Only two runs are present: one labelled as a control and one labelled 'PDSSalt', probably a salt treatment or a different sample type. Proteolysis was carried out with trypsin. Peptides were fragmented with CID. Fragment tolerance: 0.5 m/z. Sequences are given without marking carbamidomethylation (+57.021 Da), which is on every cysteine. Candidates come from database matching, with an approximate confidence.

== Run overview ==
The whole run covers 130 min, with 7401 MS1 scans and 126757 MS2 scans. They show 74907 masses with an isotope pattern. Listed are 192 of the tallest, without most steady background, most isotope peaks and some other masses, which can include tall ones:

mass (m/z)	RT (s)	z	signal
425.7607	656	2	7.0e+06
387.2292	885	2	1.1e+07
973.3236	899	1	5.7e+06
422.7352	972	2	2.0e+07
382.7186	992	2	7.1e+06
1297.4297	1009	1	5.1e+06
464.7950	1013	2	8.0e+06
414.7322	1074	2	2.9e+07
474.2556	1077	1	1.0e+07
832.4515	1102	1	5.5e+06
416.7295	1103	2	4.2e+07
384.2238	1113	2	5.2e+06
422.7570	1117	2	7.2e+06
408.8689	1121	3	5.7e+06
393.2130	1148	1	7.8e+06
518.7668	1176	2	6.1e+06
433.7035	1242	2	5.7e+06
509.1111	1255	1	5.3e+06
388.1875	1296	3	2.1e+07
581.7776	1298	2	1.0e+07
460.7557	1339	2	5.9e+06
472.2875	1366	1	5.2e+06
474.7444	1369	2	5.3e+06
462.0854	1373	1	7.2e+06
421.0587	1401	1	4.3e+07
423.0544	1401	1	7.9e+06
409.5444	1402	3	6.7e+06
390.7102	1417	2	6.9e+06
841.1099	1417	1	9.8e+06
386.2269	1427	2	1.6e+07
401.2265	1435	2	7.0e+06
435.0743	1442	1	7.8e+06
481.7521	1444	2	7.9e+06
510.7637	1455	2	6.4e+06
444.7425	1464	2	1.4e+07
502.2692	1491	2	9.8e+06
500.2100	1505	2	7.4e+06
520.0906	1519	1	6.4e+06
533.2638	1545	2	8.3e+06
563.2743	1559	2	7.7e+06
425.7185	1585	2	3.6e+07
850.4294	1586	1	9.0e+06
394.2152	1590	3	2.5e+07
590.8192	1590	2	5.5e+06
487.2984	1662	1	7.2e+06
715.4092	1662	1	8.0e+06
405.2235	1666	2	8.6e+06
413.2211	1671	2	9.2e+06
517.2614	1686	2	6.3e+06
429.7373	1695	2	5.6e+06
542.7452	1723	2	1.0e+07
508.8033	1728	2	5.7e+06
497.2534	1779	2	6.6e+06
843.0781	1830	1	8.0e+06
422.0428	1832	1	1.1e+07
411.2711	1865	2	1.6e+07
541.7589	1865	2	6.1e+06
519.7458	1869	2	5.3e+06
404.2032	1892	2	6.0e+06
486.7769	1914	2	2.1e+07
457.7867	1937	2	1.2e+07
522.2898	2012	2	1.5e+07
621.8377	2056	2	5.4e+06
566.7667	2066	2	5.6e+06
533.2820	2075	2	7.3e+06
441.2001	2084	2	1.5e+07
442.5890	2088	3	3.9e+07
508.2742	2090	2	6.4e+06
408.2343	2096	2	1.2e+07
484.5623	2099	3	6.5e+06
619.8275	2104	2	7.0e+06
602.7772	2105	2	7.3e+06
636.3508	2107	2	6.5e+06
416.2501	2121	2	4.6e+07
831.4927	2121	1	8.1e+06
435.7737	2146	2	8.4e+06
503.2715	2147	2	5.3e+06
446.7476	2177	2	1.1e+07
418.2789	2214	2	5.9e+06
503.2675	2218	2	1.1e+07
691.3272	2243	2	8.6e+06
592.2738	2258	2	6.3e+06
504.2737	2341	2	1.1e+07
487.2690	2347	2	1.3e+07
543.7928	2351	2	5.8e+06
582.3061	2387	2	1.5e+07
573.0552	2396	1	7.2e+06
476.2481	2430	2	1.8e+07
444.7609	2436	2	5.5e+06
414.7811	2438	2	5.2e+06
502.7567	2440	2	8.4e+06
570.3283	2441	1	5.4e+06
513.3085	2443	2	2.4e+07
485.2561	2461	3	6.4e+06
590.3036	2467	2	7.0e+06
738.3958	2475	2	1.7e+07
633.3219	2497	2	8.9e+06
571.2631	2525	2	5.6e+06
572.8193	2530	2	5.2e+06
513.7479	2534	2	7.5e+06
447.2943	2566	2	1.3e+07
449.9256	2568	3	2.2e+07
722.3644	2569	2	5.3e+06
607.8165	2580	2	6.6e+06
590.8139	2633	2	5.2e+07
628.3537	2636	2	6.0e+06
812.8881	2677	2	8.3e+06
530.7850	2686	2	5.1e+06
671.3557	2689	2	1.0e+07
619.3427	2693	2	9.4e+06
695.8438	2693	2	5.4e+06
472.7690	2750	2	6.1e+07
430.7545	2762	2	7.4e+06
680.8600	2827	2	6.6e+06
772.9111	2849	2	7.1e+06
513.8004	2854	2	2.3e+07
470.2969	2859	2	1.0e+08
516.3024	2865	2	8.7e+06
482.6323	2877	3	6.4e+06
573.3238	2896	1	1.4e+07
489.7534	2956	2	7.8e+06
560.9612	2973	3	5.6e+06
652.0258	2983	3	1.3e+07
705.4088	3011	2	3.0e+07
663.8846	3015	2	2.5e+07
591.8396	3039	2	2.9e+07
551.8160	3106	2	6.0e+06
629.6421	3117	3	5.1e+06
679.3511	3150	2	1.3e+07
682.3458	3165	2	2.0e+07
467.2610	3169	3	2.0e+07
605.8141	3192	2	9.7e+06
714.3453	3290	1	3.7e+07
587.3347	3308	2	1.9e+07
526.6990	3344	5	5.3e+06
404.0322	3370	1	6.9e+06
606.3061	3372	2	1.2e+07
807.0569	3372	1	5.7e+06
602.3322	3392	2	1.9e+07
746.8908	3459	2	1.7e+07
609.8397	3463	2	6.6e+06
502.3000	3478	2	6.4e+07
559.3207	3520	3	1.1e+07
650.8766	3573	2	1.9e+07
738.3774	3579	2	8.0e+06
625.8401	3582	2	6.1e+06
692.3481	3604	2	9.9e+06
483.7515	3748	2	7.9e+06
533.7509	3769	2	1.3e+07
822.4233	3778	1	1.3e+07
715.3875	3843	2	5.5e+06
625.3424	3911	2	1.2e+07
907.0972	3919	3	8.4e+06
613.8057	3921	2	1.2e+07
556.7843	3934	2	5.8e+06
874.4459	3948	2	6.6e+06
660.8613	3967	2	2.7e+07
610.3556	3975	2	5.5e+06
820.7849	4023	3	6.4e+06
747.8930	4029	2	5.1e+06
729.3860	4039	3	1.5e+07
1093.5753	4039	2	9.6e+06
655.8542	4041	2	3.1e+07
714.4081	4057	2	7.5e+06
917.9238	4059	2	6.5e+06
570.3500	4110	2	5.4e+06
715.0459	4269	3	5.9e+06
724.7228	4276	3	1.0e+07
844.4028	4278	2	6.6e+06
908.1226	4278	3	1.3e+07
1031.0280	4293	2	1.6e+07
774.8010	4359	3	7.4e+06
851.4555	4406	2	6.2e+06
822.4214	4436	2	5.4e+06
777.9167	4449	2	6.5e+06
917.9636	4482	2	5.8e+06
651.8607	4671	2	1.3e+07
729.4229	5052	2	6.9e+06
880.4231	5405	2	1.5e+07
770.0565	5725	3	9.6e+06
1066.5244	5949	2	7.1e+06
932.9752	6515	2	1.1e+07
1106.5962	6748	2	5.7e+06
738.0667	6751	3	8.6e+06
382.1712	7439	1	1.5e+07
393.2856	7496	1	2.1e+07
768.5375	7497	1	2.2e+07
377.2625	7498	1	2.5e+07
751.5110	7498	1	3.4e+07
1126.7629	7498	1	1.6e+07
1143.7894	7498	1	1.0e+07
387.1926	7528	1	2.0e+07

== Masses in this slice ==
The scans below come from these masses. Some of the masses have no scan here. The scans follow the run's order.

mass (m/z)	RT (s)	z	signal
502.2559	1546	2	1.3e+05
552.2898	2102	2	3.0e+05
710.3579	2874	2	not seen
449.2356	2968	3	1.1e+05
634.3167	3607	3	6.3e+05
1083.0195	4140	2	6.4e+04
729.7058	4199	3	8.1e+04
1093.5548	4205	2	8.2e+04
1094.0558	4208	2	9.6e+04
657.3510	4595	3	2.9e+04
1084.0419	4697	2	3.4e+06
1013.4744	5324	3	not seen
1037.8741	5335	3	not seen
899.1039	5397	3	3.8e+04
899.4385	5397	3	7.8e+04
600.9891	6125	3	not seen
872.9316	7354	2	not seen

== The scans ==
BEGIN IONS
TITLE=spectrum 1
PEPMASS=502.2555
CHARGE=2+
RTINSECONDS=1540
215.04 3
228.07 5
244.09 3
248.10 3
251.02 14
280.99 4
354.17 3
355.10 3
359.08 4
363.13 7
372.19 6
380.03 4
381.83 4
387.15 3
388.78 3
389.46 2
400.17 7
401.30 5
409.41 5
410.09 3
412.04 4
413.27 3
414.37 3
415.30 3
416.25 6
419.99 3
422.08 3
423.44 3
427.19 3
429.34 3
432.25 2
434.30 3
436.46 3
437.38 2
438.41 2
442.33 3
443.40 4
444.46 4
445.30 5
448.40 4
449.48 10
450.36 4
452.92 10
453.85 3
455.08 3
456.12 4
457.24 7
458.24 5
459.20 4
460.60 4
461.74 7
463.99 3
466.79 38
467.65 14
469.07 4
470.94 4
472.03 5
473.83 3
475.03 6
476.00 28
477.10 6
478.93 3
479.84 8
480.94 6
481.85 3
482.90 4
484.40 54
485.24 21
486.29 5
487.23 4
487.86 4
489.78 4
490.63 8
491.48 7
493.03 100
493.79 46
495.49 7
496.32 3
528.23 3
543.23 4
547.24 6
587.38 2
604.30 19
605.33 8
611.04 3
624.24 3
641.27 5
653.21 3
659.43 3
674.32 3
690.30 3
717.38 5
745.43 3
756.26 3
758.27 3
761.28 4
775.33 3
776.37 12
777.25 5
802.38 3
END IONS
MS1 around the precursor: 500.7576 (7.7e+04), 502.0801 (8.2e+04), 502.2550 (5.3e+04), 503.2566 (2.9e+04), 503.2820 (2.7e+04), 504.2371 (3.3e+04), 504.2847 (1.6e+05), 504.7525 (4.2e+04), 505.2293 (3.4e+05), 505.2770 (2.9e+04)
Interpretation: GDNIQIDTK, probability 0.99
Peak annotations: [(493.03, "p-H2O^2+"), (476.00, "y4"), (604.30, "y5"), (605.33, "y5 M+1"), (400.17, "b4"), (363.13, "y3"), (477.10, "y4 M+1"), (641.27, "b6"), (717.38, "y6"), (756.26, "b7"), (248.10, "y2"), (528.23, "b5")]

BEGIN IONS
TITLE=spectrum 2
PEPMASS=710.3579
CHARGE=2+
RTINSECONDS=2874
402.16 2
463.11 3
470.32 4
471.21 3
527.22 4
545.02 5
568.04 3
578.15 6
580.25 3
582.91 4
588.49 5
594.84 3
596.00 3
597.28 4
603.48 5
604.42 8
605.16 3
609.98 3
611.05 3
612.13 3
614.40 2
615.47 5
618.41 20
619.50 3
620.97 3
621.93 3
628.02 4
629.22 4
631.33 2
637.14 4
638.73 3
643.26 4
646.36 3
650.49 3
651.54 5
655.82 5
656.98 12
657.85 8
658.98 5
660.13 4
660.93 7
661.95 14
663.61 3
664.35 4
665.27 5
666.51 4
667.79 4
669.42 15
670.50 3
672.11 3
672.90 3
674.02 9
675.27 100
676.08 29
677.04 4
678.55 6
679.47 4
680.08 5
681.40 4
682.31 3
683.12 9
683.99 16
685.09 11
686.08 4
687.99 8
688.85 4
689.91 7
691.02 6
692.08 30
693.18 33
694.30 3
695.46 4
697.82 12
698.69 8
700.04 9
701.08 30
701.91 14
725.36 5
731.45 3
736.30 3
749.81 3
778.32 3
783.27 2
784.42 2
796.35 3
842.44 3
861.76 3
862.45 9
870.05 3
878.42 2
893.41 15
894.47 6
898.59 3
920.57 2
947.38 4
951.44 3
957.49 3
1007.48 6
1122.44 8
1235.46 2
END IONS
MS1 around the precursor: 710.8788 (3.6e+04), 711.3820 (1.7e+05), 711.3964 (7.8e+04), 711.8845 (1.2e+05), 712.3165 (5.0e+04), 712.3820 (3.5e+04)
Interpretation: ALIDNPAFDSQTK, probability 0.99
Peak annotations: [(675.27, "y12^2+"), (618.41, "y11^2+"), (893.41, "y8"), (1122.44, "y10"), (578.15, "y5"), (1007.48, "y9"), (894.47, "y8 M+1"), (725.36, "y6"), (695.46, "b7"), (527.22, "b5"), (463.11, "y4"), (842.44, "b8"), (957.49, "b9"), (778.32, "y7-H2O"), (796.35, "y7")]

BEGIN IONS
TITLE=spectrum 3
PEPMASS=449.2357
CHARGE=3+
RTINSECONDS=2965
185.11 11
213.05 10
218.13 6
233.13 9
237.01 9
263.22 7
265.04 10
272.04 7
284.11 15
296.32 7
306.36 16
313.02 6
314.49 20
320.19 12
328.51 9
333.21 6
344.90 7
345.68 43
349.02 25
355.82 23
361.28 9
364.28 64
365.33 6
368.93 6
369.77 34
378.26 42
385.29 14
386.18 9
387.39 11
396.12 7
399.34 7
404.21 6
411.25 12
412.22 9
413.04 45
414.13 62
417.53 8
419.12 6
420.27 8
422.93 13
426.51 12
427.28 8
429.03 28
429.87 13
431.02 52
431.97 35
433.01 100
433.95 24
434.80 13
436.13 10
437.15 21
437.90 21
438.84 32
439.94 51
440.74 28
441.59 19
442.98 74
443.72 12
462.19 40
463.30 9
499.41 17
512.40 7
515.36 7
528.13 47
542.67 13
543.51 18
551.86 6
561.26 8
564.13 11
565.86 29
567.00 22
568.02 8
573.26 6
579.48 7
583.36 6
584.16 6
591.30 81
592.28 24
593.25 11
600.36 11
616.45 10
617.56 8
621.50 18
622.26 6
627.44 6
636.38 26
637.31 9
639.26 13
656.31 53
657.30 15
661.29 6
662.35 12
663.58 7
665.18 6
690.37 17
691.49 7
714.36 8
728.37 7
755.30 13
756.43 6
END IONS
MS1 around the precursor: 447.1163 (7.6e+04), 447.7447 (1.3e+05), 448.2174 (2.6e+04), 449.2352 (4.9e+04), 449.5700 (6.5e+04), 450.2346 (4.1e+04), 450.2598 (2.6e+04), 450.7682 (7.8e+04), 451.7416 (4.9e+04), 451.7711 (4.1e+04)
Interpretation: NFHSGLVELMAK, probability 0.99
Peak annotations: [(591.30, "y5"), (442.98, "b8^2+"), (656.31, "b6"), (431.02, "y8^2+"), (345.68, "y6^2+"), (378.26, "b7^2+"), (462.19, "y4"), (349.02, "y3"), (592.28, "y5 M+1"), (690.37, "y6"), (499.41, "b9^2+"), (657.30, "b6 M+1"), (755.30, "b7"), (542.67, "y10^2+"), (600.36, "b11^2+"), (616.45, "y11^2+"), (463.30, "y4 M+1"), (399.34, "b3"), (691.49, "y6 M+1"), (756.43, "b7 M+1"), (218.13, "y2"), (573.26, "y5-H2O")]

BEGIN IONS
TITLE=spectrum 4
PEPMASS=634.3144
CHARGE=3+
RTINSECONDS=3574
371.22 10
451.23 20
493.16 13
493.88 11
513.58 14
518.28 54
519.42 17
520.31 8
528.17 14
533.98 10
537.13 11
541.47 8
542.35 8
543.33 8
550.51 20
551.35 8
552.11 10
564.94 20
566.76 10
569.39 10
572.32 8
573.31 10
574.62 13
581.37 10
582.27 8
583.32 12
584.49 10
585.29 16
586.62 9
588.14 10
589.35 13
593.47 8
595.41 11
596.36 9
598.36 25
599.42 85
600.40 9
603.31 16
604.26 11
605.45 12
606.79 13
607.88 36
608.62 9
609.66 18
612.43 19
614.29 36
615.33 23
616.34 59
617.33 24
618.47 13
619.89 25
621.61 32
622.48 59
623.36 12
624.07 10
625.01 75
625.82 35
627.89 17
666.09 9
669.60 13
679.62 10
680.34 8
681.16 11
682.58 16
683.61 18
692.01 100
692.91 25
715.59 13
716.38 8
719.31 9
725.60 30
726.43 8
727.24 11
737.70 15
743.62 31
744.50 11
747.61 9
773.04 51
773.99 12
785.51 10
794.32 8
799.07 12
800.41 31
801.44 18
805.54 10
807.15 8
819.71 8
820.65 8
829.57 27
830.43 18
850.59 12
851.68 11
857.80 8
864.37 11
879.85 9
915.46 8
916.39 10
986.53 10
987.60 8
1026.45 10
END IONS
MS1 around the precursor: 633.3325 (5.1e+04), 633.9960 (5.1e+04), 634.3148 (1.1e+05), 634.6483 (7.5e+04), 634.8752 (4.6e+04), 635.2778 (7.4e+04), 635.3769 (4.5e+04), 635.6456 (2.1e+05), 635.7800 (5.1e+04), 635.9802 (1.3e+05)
Interpretation: FKELPPSDADWYYIR isolated at M+1, probability 0.99
Peak annotations: [(692.01, "y11^2+"), (518.28, "b4"), (614.29, "y4"), (800.41, "y5"), (725.60, "b12^2+"), (451.23, "y3"), (801.44, "y5 M+1"), (519.42, "b4 M+1"), (986.53, "y7"), (915.46, "y6"), (987.60, "y7 M+1")]

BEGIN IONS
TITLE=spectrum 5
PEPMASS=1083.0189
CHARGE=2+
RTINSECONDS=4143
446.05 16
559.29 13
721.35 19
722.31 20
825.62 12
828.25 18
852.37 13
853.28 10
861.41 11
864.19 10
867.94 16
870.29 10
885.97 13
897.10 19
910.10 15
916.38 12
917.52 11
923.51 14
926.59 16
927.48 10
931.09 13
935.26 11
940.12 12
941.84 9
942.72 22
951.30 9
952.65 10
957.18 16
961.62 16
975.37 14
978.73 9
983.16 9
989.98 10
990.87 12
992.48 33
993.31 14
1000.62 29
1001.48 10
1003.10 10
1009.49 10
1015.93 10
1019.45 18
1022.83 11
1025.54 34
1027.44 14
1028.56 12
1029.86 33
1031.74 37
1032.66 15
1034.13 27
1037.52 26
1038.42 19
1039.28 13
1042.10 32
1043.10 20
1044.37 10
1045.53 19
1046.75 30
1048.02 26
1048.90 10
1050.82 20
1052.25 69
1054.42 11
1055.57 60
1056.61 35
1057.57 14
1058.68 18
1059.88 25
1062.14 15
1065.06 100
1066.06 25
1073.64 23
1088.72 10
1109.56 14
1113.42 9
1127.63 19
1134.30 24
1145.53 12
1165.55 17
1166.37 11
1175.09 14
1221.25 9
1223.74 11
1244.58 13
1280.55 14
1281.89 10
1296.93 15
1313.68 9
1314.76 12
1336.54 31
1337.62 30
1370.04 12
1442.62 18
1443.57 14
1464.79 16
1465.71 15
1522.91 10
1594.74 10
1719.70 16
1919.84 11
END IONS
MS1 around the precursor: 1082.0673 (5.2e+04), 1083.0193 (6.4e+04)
Interpretation: LEEQAEQGGGGAWEYLSLAR isolated at M+1, probability 0.99
Peak annotations: [(1336.54, "y13"), (1337.62, "y13 M+1"), (1037.52, "y8"), (1073.64, "p-H2O^2+"), (722.31, "y6"), (1127.63, "b12"), (897.10, "y17^2+"), (1442.62, "b14"), (828.25, "b7"), (1165.55, "y10"), (1464.79, "y14"), (961.62, "y18^2+"), (1465.71, "y14 M+1"), (1443.57, "b14 M+1"), (1109.56, "b12-H2O"), (559.29, "y5"), (1166.37, "y10 M+1"), (1313.68, "b13")]

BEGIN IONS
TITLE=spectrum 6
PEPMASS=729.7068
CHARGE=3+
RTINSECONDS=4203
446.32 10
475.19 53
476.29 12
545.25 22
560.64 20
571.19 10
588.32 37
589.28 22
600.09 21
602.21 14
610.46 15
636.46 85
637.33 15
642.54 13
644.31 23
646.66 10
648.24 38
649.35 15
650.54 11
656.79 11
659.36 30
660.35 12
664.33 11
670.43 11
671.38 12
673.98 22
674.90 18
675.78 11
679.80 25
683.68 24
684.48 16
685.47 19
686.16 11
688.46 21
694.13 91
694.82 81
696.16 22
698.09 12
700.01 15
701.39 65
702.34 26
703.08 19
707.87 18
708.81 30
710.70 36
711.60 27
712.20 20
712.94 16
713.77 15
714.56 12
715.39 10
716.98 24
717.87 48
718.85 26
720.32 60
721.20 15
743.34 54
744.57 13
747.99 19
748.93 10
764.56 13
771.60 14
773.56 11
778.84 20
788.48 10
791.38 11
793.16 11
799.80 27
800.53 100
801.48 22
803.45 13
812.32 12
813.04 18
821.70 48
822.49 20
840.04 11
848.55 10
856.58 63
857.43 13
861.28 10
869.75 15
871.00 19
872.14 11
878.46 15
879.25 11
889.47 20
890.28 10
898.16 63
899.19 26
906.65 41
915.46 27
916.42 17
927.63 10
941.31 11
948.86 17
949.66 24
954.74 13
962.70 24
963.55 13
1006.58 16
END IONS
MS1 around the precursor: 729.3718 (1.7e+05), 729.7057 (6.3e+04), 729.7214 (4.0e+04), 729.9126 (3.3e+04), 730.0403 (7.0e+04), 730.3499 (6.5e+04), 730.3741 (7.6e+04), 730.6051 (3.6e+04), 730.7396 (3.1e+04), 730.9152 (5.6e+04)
Interpretation: INFGLNQQPDCVVILNADR isolated at M+1, probability 0.99
Peak annotations: [(800.53, "y7"), (694.13, "b12^2+"), (636.46, "y11^2+"), (701.39, "y6"), (856.58, "b15^2+"), (743.34, "b13^2+"), (475.19, "y4"), (821.70, "y14^2+"), (906.65, "y16^2+"), (588.32, "y5"), (659.36, "b6"), (915.46, "b8"), (702.34, "y6 M+1"), (644.31, "b11^2+"), (801.48, "y7 M+1"), (545.25, "b5"), (916.42, "b8 M+1"), (1006.58, "b18^2+"), (764.56, "y13^2+"), (476.29, "y4 M+1"), (660.35, "b6 M+1")]

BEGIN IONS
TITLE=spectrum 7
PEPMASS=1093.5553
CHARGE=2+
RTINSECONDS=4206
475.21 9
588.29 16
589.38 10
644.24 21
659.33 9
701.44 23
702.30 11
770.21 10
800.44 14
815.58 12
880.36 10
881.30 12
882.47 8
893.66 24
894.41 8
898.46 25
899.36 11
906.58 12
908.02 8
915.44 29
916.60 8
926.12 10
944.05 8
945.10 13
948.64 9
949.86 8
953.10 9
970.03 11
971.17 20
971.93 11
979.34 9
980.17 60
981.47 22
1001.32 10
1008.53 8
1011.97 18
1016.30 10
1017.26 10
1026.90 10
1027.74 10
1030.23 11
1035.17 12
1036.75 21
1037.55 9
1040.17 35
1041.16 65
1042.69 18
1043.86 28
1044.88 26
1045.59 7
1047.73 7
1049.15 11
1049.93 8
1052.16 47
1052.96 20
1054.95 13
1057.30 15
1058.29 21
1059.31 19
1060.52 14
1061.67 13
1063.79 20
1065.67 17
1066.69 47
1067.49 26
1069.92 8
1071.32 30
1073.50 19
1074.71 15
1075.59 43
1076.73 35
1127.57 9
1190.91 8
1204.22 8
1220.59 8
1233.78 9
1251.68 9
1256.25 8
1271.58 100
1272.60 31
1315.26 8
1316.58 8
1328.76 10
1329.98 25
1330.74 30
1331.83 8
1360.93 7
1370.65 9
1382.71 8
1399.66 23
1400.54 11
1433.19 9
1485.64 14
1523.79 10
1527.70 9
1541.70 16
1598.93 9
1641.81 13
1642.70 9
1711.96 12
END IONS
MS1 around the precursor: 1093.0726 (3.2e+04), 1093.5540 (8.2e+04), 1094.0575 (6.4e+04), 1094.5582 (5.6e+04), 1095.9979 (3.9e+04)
Interpretation: INFGLNQQPDCVVILNADR, probability 0.99
Peak annotations: [(1271.58, "y11"), (980.17, "y17^2+"), (1272.60, "y11 M+1"), (915.44, "b8"), (898.46, "b8-NH3"), (701.44, "y6"), (1399.66, "y12"), (588.29, "y5"), (1485.64, "b13"), (800.44, "y7"), (1641.81, "y14"), (1711.96, "b15"), (906.58, "y16^2+"), (1400.54, "y12 M+1"), (702.30, "y6 M+1"), (770.21, "b7-NH3"), (1642.70, "y14 M+1"), (475.21, "y4"), (659.33, "b6"), (1598.93, "b14"), (1527.70, "y13"), (1127.57, "b10"), (916.60, "b8 M+1")]

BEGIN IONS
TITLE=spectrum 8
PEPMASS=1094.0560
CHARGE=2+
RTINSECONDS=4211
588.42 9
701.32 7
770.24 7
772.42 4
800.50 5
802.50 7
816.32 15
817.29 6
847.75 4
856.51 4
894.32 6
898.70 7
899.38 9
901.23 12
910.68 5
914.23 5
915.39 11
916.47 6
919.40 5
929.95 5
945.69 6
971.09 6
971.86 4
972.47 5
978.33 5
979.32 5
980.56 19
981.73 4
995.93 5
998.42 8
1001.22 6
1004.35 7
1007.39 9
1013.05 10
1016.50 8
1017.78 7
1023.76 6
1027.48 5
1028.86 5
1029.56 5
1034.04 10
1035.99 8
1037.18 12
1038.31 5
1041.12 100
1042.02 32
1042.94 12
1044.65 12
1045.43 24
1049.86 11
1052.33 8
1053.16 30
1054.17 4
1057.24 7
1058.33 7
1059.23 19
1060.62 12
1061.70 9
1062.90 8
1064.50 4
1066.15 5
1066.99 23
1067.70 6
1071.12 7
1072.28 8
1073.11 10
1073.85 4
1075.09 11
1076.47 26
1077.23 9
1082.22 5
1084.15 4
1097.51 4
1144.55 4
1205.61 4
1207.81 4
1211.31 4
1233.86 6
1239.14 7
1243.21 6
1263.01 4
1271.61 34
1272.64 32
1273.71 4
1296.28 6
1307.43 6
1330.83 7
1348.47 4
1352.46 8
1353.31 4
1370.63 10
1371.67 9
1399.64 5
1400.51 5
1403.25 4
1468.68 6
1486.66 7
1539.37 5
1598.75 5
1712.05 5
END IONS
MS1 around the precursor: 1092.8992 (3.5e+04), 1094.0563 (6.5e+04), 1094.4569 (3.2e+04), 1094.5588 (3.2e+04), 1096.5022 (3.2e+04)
Interpretation: INFGLNQQPDCVVILNADR isolated at M+1, probability 0.98
Peak annotations: [(1271.61, "y11"), (1272.64, "y11 M+1"), (1037.18, "y18^2+"), (915.39, "b8"), (588.42, "y5"), (899.38, "y8"), (701.32, "y6"), (770.24, "b7-NH3"), (1468.68, "b13-NH3"), (916.47, "b8 M+1"), (800.50, "y7"), (1399.64, "y12"), (1598.75, "b14")]

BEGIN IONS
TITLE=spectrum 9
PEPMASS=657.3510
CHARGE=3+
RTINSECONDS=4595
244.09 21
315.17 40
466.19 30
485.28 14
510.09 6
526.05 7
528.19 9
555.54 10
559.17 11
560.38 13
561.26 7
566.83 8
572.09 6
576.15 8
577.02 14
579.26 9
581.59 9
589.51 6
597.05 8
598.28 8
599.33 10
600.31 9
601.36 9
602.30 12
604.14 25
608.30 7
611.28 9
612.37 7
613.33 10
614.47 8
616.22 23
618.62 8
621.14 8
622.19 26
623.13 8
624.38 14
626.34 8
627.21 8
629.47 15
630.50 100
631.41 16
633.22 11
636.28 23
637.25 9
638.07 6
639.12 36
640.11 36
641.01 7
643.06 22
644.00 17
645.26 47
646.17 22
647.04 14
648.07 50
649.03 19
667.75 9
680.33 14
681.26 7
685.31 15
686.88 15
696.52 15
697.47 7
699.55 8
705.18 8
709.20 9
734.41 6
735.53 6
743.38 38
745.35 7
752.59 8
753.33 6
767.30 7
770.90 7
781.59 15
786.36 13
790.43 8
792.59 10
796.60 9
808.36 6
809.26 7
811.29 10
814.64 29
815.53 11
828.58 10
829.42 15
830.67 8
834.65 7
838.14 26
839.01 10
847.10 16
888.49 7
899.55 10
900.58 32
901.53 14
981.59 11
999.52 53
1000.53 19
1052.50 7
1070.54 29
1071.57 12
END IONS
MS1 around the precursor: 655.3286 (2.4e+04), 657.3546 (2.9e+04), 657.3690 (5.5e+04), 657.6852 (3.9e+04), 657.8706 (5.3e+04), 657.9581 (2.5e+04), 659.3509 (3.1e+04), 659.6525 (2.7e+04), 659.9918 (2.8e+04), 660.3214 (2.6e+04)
Interpretation: LYIGLSGLASDAQTLYQR isolated at M+1, probability 0.90
Peak annotations: [(645.26, "b13^2+"), (743.38, "b15-H2O^2+"), (466.19, "y3"), (847.10, "y16^2+"), (577.02, "y10^2+"), (680.33, "y5"), (560.38, "b5"), (581.59, "b12^2+"), (579.26, "y4"), (790.43, "y15^2+ or y6-H2O"), (752.59, "b15^2+"), (888.49, "b9"), (681.26, "y5 M+1"), (808.36, "y6")]

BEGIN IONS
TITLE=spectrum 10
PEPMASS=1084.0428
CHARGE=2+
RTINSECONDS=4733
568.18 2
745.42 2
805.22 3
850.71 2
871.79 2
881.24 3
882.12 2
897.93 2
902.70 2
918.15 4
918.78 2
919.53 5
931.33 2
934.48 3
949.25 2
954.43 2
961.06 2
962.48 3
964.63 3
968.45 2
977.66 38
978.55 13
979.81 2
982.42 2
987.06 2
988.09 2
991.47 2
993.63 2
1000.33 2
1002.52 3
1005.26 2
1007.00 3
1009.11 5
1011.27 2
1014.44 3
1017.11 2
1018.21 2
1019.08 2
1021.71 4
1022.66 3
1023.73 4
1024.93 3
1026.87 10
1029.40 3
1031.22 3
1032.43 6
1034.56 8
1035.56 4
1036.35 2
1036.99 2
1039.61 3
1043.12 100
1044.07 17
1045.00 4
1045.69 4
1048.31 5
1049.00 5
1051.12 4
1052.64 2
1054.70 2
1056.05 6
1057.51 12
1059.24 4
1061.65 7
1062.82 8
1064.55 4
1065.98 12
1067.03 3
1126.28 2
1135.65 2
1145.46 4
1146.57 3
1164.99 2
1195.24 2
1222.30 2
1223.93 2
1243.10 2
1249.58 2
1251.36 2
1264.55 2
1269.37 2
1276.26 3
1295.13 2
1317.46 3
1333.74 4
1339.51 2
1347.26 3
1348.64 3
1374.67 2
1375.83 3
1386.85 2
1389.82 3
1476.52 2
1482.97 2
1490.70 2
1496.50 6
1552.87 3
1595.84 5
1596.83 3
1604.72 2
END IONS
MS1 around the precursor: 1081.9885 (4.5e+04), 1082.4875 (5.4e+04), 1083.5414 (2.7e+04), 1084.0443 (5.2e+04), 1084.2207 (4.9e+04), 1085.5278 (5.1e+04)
Interpretation: unassigned

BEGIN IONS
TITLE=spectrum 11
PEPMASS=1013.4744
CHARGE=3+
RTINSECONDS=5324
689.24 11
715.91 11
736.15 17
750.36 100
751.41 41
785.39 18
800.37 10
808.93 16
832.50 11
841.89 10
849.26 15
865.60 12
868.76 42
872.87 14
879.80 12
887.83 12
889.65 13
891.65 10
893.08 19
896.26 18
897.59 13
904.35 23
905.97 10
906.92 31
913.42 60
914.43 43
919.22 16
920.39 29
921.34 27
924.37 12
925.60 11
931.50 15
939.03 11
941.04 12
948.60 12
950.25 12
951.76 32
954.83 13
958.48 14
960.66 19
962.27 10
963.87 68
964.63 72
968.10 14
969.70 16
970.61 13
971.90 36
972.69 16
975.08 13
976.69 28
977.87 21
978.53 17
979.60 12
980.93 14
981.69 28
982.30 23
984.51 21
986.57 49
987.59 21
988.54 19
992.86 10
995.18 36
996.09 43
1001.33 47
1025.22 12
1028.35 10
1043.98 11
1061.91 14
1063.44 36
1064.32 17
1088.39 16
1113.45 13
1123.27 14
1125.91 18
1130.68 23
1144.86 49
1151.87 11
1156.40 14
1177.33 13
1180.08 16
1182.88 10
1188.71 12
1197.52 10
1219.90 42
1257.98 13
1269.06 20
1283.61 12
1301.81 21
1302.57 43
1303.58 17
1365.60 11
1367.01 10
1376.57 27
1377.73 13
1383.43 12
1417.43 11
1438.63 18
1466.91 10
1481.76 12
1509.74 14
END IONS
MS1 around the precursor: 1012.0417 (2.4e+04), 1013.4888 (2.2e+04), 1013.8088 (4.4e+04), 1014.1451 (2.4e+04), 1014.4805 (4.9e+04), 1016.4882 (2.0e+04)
Interpretation: TGEVLTDEGVEFVSEYGIEAYPFTTER, probability 0.90
Peak annotations: [(750.36, "y6"), (963.87, "b18^2+"), (913.42, "y7"), (1144.86, "b21^2+"), (1001.33, "b10"), (914.43, "y7 M+1"), (1219.90, "y21^2+"), (751.41, "y6 M+1"), (1063.44, "b20^2+"), (906.92, "b17^2+"), (1376.57, "b13"), (984.51, "y8"), (1377.73, "b13 M+1"), (1113.45, "y9"), (1283.61, "y11")]

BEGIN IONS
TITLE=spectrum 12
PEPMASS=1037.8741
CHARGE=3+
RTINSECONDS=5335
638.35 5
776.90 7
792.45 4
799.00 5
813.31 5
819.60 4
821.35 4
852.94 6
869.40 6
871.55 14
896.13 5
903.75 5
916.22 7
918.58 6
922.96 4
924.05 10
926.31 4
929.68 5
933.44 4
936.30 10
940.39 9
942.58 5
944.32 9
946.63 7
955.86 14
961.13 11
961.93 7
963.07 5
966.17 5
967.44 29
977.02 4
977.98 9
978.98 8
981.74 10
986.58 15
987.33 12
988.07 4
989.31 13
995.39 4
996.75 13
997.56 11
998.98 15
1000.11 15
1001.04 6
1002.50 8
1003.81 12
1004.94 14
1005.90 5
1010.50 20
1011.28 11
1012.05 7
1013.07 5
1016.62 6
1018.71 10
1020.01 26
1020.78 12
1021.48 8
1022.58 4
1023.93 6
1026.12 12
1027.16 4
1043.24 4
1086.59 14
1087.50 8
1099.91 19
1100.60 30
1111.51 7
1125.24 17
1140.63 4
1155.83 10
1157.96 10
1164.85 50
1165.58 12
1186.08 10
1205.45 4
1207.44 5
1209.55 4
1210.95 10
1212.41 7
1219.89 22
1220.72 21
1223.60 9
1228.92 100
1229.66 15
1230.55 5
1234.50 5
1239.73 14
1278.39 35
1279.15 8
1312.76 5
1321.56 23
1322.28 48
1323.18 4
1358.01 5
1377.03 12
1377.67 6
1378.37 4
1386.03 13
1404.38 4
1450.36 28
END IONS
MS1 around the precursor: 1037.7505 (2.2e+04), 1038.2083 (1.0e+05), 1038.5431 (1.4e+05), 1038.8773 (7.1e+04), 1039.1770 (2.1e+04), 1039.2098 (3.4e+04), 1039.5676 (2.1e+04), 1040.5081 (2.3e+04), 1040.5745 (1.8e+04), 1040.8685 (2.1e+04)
Interpretation: IVEQSVQENLTEYLELHPDVLDSILSK, probability 0.99
Peak annotations: [(1228.92, "y21^2+"), (1164.85, "y20^2+"), (1278.39, "y22^2+"), (967.44, "y25^3+"), (1450.36, "y25^2+"), (1321.56, "y23^2+"), (1010.50, "b9-NH3"), (986.58, "y17^2+"), (1086.59, "y10"), (871.55, "y15^2+"), (1386.03, "y24^2+"), (936.30, "y16^2+ or b16-H2O^2+"), (1223.60, "y11"), (1087.50, "y10 M+1"), (638.35, "b6-H2O"), (1043.24, "y18^2+"), (1140.63, "b10")]

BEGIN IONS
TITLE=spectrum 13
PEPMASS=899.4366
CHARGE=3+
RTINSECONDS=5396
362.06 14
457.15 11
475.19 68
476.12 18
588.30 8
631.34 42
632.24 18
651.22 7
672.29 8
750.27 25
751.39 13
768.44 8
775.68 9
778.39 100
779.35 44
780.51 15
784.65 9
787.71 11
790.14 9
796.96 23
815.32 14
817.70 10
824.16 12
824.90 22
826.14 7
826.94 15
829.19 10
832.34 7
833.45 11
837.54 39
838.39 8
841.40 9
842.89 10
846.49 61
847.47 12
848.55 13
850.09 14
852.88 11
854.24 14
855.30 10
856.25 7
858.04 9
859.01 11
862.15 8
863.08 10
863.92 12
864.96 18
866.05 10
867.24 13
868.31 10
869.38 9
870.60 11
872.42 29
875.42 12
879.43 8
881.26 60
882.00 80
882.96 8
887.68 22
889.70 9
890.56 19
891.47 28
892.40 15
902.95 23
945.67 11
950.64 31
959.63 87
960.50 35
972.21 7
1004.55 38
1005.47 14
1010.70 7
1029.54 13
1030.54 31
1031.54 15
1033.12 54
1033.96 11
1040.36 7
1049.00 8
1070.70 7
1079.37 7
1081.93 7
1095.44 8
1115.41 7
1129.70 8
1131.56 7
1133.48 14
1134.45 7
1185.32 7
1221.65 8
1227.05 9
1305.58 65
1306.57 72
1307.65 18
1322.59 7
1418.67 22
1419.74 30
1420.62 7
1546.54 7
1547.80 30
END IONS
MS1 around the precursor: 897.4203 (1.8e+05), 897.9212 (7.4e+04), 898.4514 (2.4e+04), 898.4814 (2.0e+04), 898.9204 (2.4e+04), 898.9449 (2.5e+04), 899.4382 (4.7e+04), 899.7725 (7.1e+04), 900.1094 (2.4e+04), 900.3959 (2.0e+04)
Interpretation: LTICEGGDGTESSLGDVLIFPDMIR isolated at M+1, probability 0.90
Peak annotations: [(778.39, "y6"), (959.63, "b19^2+"), (846.49, "b17^2+ or y15^2+"), (1033.12, "b20^2+"), (779.35, "y6 M+1"), (631.34, "y5"), (837.54, "b17-H2O^2+ or y15-H2O^2+"), (1004.55, "y8"), (950.64, "b19-H2O^2+"), (891.47, "y7"), (902.95, "b18^2+"), (796.96, "b16^2+"), (632.24, "y5 M+1"), (892.40, "y7 M+1"), (1133.48, "b11"), (1005.47, "y8 M+1"), (875.42, "a9"), (1134.45, "b11 M+1"), (1115.41, "b11-H2O")]

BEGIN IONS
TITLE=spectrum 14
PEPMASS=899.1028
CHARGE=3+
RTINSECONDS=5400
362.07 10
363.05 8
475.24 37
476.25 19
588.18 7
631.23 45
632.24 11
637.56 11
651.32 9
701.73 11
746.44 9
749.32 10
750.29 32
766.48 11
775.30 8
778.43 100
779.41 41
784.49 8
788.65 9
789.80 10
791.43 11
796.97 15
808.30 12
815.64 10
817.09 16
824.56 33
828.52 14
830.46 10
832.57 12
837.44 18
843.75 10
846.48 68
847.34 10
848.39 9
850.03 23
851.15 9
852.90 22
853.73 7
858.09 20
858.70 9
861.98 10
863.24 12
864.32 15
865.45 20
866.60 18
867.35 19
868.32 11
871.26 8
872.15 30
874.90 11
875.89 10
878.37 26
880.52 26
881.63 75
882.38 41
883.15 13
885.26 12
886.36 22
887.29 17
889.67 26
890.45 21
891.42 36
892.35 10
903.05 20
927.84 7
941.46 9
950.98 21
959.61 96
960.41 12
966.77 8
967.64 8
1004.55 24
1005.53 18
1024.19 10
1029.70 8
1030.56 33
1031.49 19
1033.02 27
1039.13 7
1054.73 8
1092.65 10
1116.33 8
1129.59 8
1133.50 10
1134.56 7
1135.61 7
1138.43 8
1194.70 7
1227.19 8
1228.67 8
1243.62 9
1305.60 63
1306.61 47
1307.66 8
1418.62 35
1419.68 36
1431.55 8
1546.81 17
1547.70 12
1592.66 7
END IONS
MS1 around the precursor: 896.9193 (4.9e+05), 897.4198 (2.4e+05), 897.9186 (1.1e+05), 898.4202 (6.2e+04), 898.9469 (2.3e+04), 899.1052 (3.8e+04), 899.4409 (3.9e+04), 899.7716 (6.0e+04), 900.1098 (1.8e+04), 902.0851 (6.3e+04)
Interpretation: LTICEGGDGTESSLGDVLIFPDMIR, probability 0.90
Peak annotations: [(778.43, "y6"), (959.61, "b19^2+"), (631.23, "y5"), (779.41, "y6 M+1"), (891.42, "y7"), (1033.02, "b20^2+"), (1004.55, "y8 or b10"), (903.05, "b18^2+"), (837.44, "b17-H2O^2+ or y15-H2O^2+"), (796.97, "b16^2+"), (632.24, "y5 M+1"), (892.35, "y7 M+1"), (1024.19, "b20-H2O^2+"), (1133.50, "b11"), (1592.66, "b16"), (1134.56, "b11 M+1")]

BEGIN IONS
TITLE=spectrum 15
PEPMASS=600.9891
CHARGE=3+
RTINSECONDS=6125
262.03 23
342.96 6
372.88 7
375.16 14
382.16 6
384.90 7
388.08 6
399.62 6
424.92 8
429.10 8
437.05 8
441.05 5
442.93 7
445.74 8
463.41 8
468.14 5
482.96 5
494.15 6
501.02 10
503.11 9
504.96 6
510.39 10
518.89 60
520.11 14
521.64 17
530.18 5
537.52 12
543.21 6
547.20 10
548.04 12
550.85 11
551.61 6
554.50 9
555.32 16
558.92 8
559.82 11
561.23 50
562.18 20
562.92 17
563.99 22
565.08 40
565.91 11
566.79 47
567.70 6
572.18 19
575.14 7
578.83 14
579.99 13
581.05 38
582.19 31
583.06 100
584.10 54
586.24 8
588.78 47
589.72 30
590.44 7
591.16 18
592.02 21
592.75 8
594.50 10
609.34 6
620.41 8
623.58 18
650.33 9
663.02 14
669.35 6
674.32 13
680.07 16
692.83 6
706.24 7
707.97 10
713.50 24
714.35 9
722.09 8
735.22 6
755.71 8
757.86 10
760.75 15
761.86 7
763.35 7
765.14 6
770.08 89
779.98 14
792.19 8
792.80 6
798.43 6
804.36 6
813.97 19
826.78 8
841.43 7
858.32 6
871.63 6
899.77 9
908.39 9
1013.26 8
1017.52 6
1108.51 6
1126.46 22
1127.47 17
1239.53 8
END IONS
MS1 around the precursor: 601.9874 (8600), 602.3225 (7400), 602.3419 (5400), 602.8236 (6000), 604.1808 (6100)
Interpretation: ELQALLEEAEIWLSR isolated at M+1, probability 0.99
Peak annotations: [(770.08, "b13^2+"), (561.23, "y4"), (566.79, "y9^2+"), (713.50, "b12^2+"), (262.03, "y2"), (1126.46, "b10"), (563.99, "b10^2+"), (562.18, "y4 M+1"), (623.58, "y10^2+"), (1127.47, "b10 M+1"), (680.07, "y11^2+"), (555.32, "b5"), (375.16, "y3"), (674.32, "y5"), (650.33, "b6-H2O"), (908.39, "b8-H2O"), (1239.53, "b11"), (620.41, "b11^2+"), (543.21, "y4-H2O"), (1108.51, "b10-H2O")]

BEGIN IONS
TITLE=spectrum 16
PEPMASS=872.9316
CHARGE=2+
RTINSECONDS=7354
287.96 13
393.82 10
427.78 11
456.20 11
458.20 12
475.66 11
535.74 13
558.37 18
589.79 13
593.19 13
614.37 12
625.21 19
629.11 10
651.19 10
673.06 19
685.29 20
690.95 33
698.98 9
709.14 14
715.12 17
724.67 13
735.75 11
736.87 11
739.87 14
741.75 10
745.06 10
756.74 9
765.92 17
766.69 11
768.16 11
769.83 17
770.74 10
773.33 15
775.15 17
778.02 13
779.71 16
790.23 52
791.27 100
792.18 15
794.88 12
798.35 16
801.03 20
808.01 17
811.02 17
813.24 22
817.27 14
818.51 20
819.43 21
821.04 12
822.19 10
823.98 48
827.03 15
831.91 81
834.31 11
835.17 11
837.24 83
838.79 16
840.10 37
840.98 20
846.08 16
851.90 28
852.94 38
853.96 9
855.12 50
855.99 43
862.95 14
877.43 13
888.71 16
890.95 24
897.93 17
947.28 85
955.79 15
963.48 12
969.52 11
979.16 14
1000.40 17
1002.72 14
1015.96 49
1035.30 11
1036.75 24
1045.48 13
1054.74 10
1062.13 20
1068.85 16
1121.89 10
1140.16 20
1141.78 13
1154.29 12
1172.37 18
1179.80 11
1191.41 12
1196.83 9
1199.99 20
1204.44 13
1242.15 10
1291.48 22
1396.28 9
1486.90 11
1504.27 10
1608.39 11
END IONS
Interpretation: DRRGLSLGGSMSEHNK isolated at M+1, probability 0.65
Peak annotations: [(837.24, "b8-H2O"), (831.91, "y7"), (855.12, "b8"), (685.29, "b6"), (798.35, "b7"), (736.87, "y14^2+"), (427.78, "b3"), (745.06, "y6")]

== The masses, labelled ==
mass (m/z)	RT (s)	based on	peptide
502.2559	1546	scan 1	GDNIQIDTK
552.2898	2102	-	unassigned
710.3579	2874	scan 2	ALIDNPAFDSQTK
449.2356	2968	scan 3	NFHSGLVELMAK
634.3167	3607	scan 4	FKELPPSDADWYYIR isolated at M+1
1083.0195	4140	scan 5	LEEQAEQGGGGAWEYLSLAR isolated at M+1
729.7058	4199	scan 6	INFGLNQQPDCVVILNADR isolated at M+1
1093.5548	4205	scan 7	INFGLNQQPDCVVILNADR
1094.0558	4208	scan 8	INFGLNQQPDCVVILNADR isolated at M+1
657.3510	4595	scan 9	LYIGLSGLASDAQTLYQR isolated at M+1
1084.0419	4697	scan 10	unassigned
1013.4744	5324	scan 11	TGEVLTDEGVEFVSEYGIEAYPFTTER
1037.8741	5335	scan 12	IVEQSVQENLTEYLELHPDVLDSILSK
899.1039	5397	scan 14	LTICEGGDGTESSLGDVLIFPDMIR
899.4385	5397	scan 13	LTICEGGDGTESSLGDVLIFPDMIR isolated at M+1
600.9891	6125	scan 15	ELQALLEEAEIWLSR isolated at M+1
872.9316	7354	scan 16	DRRGLSLGGSMSEHNK isolated at M+1 (uncertain)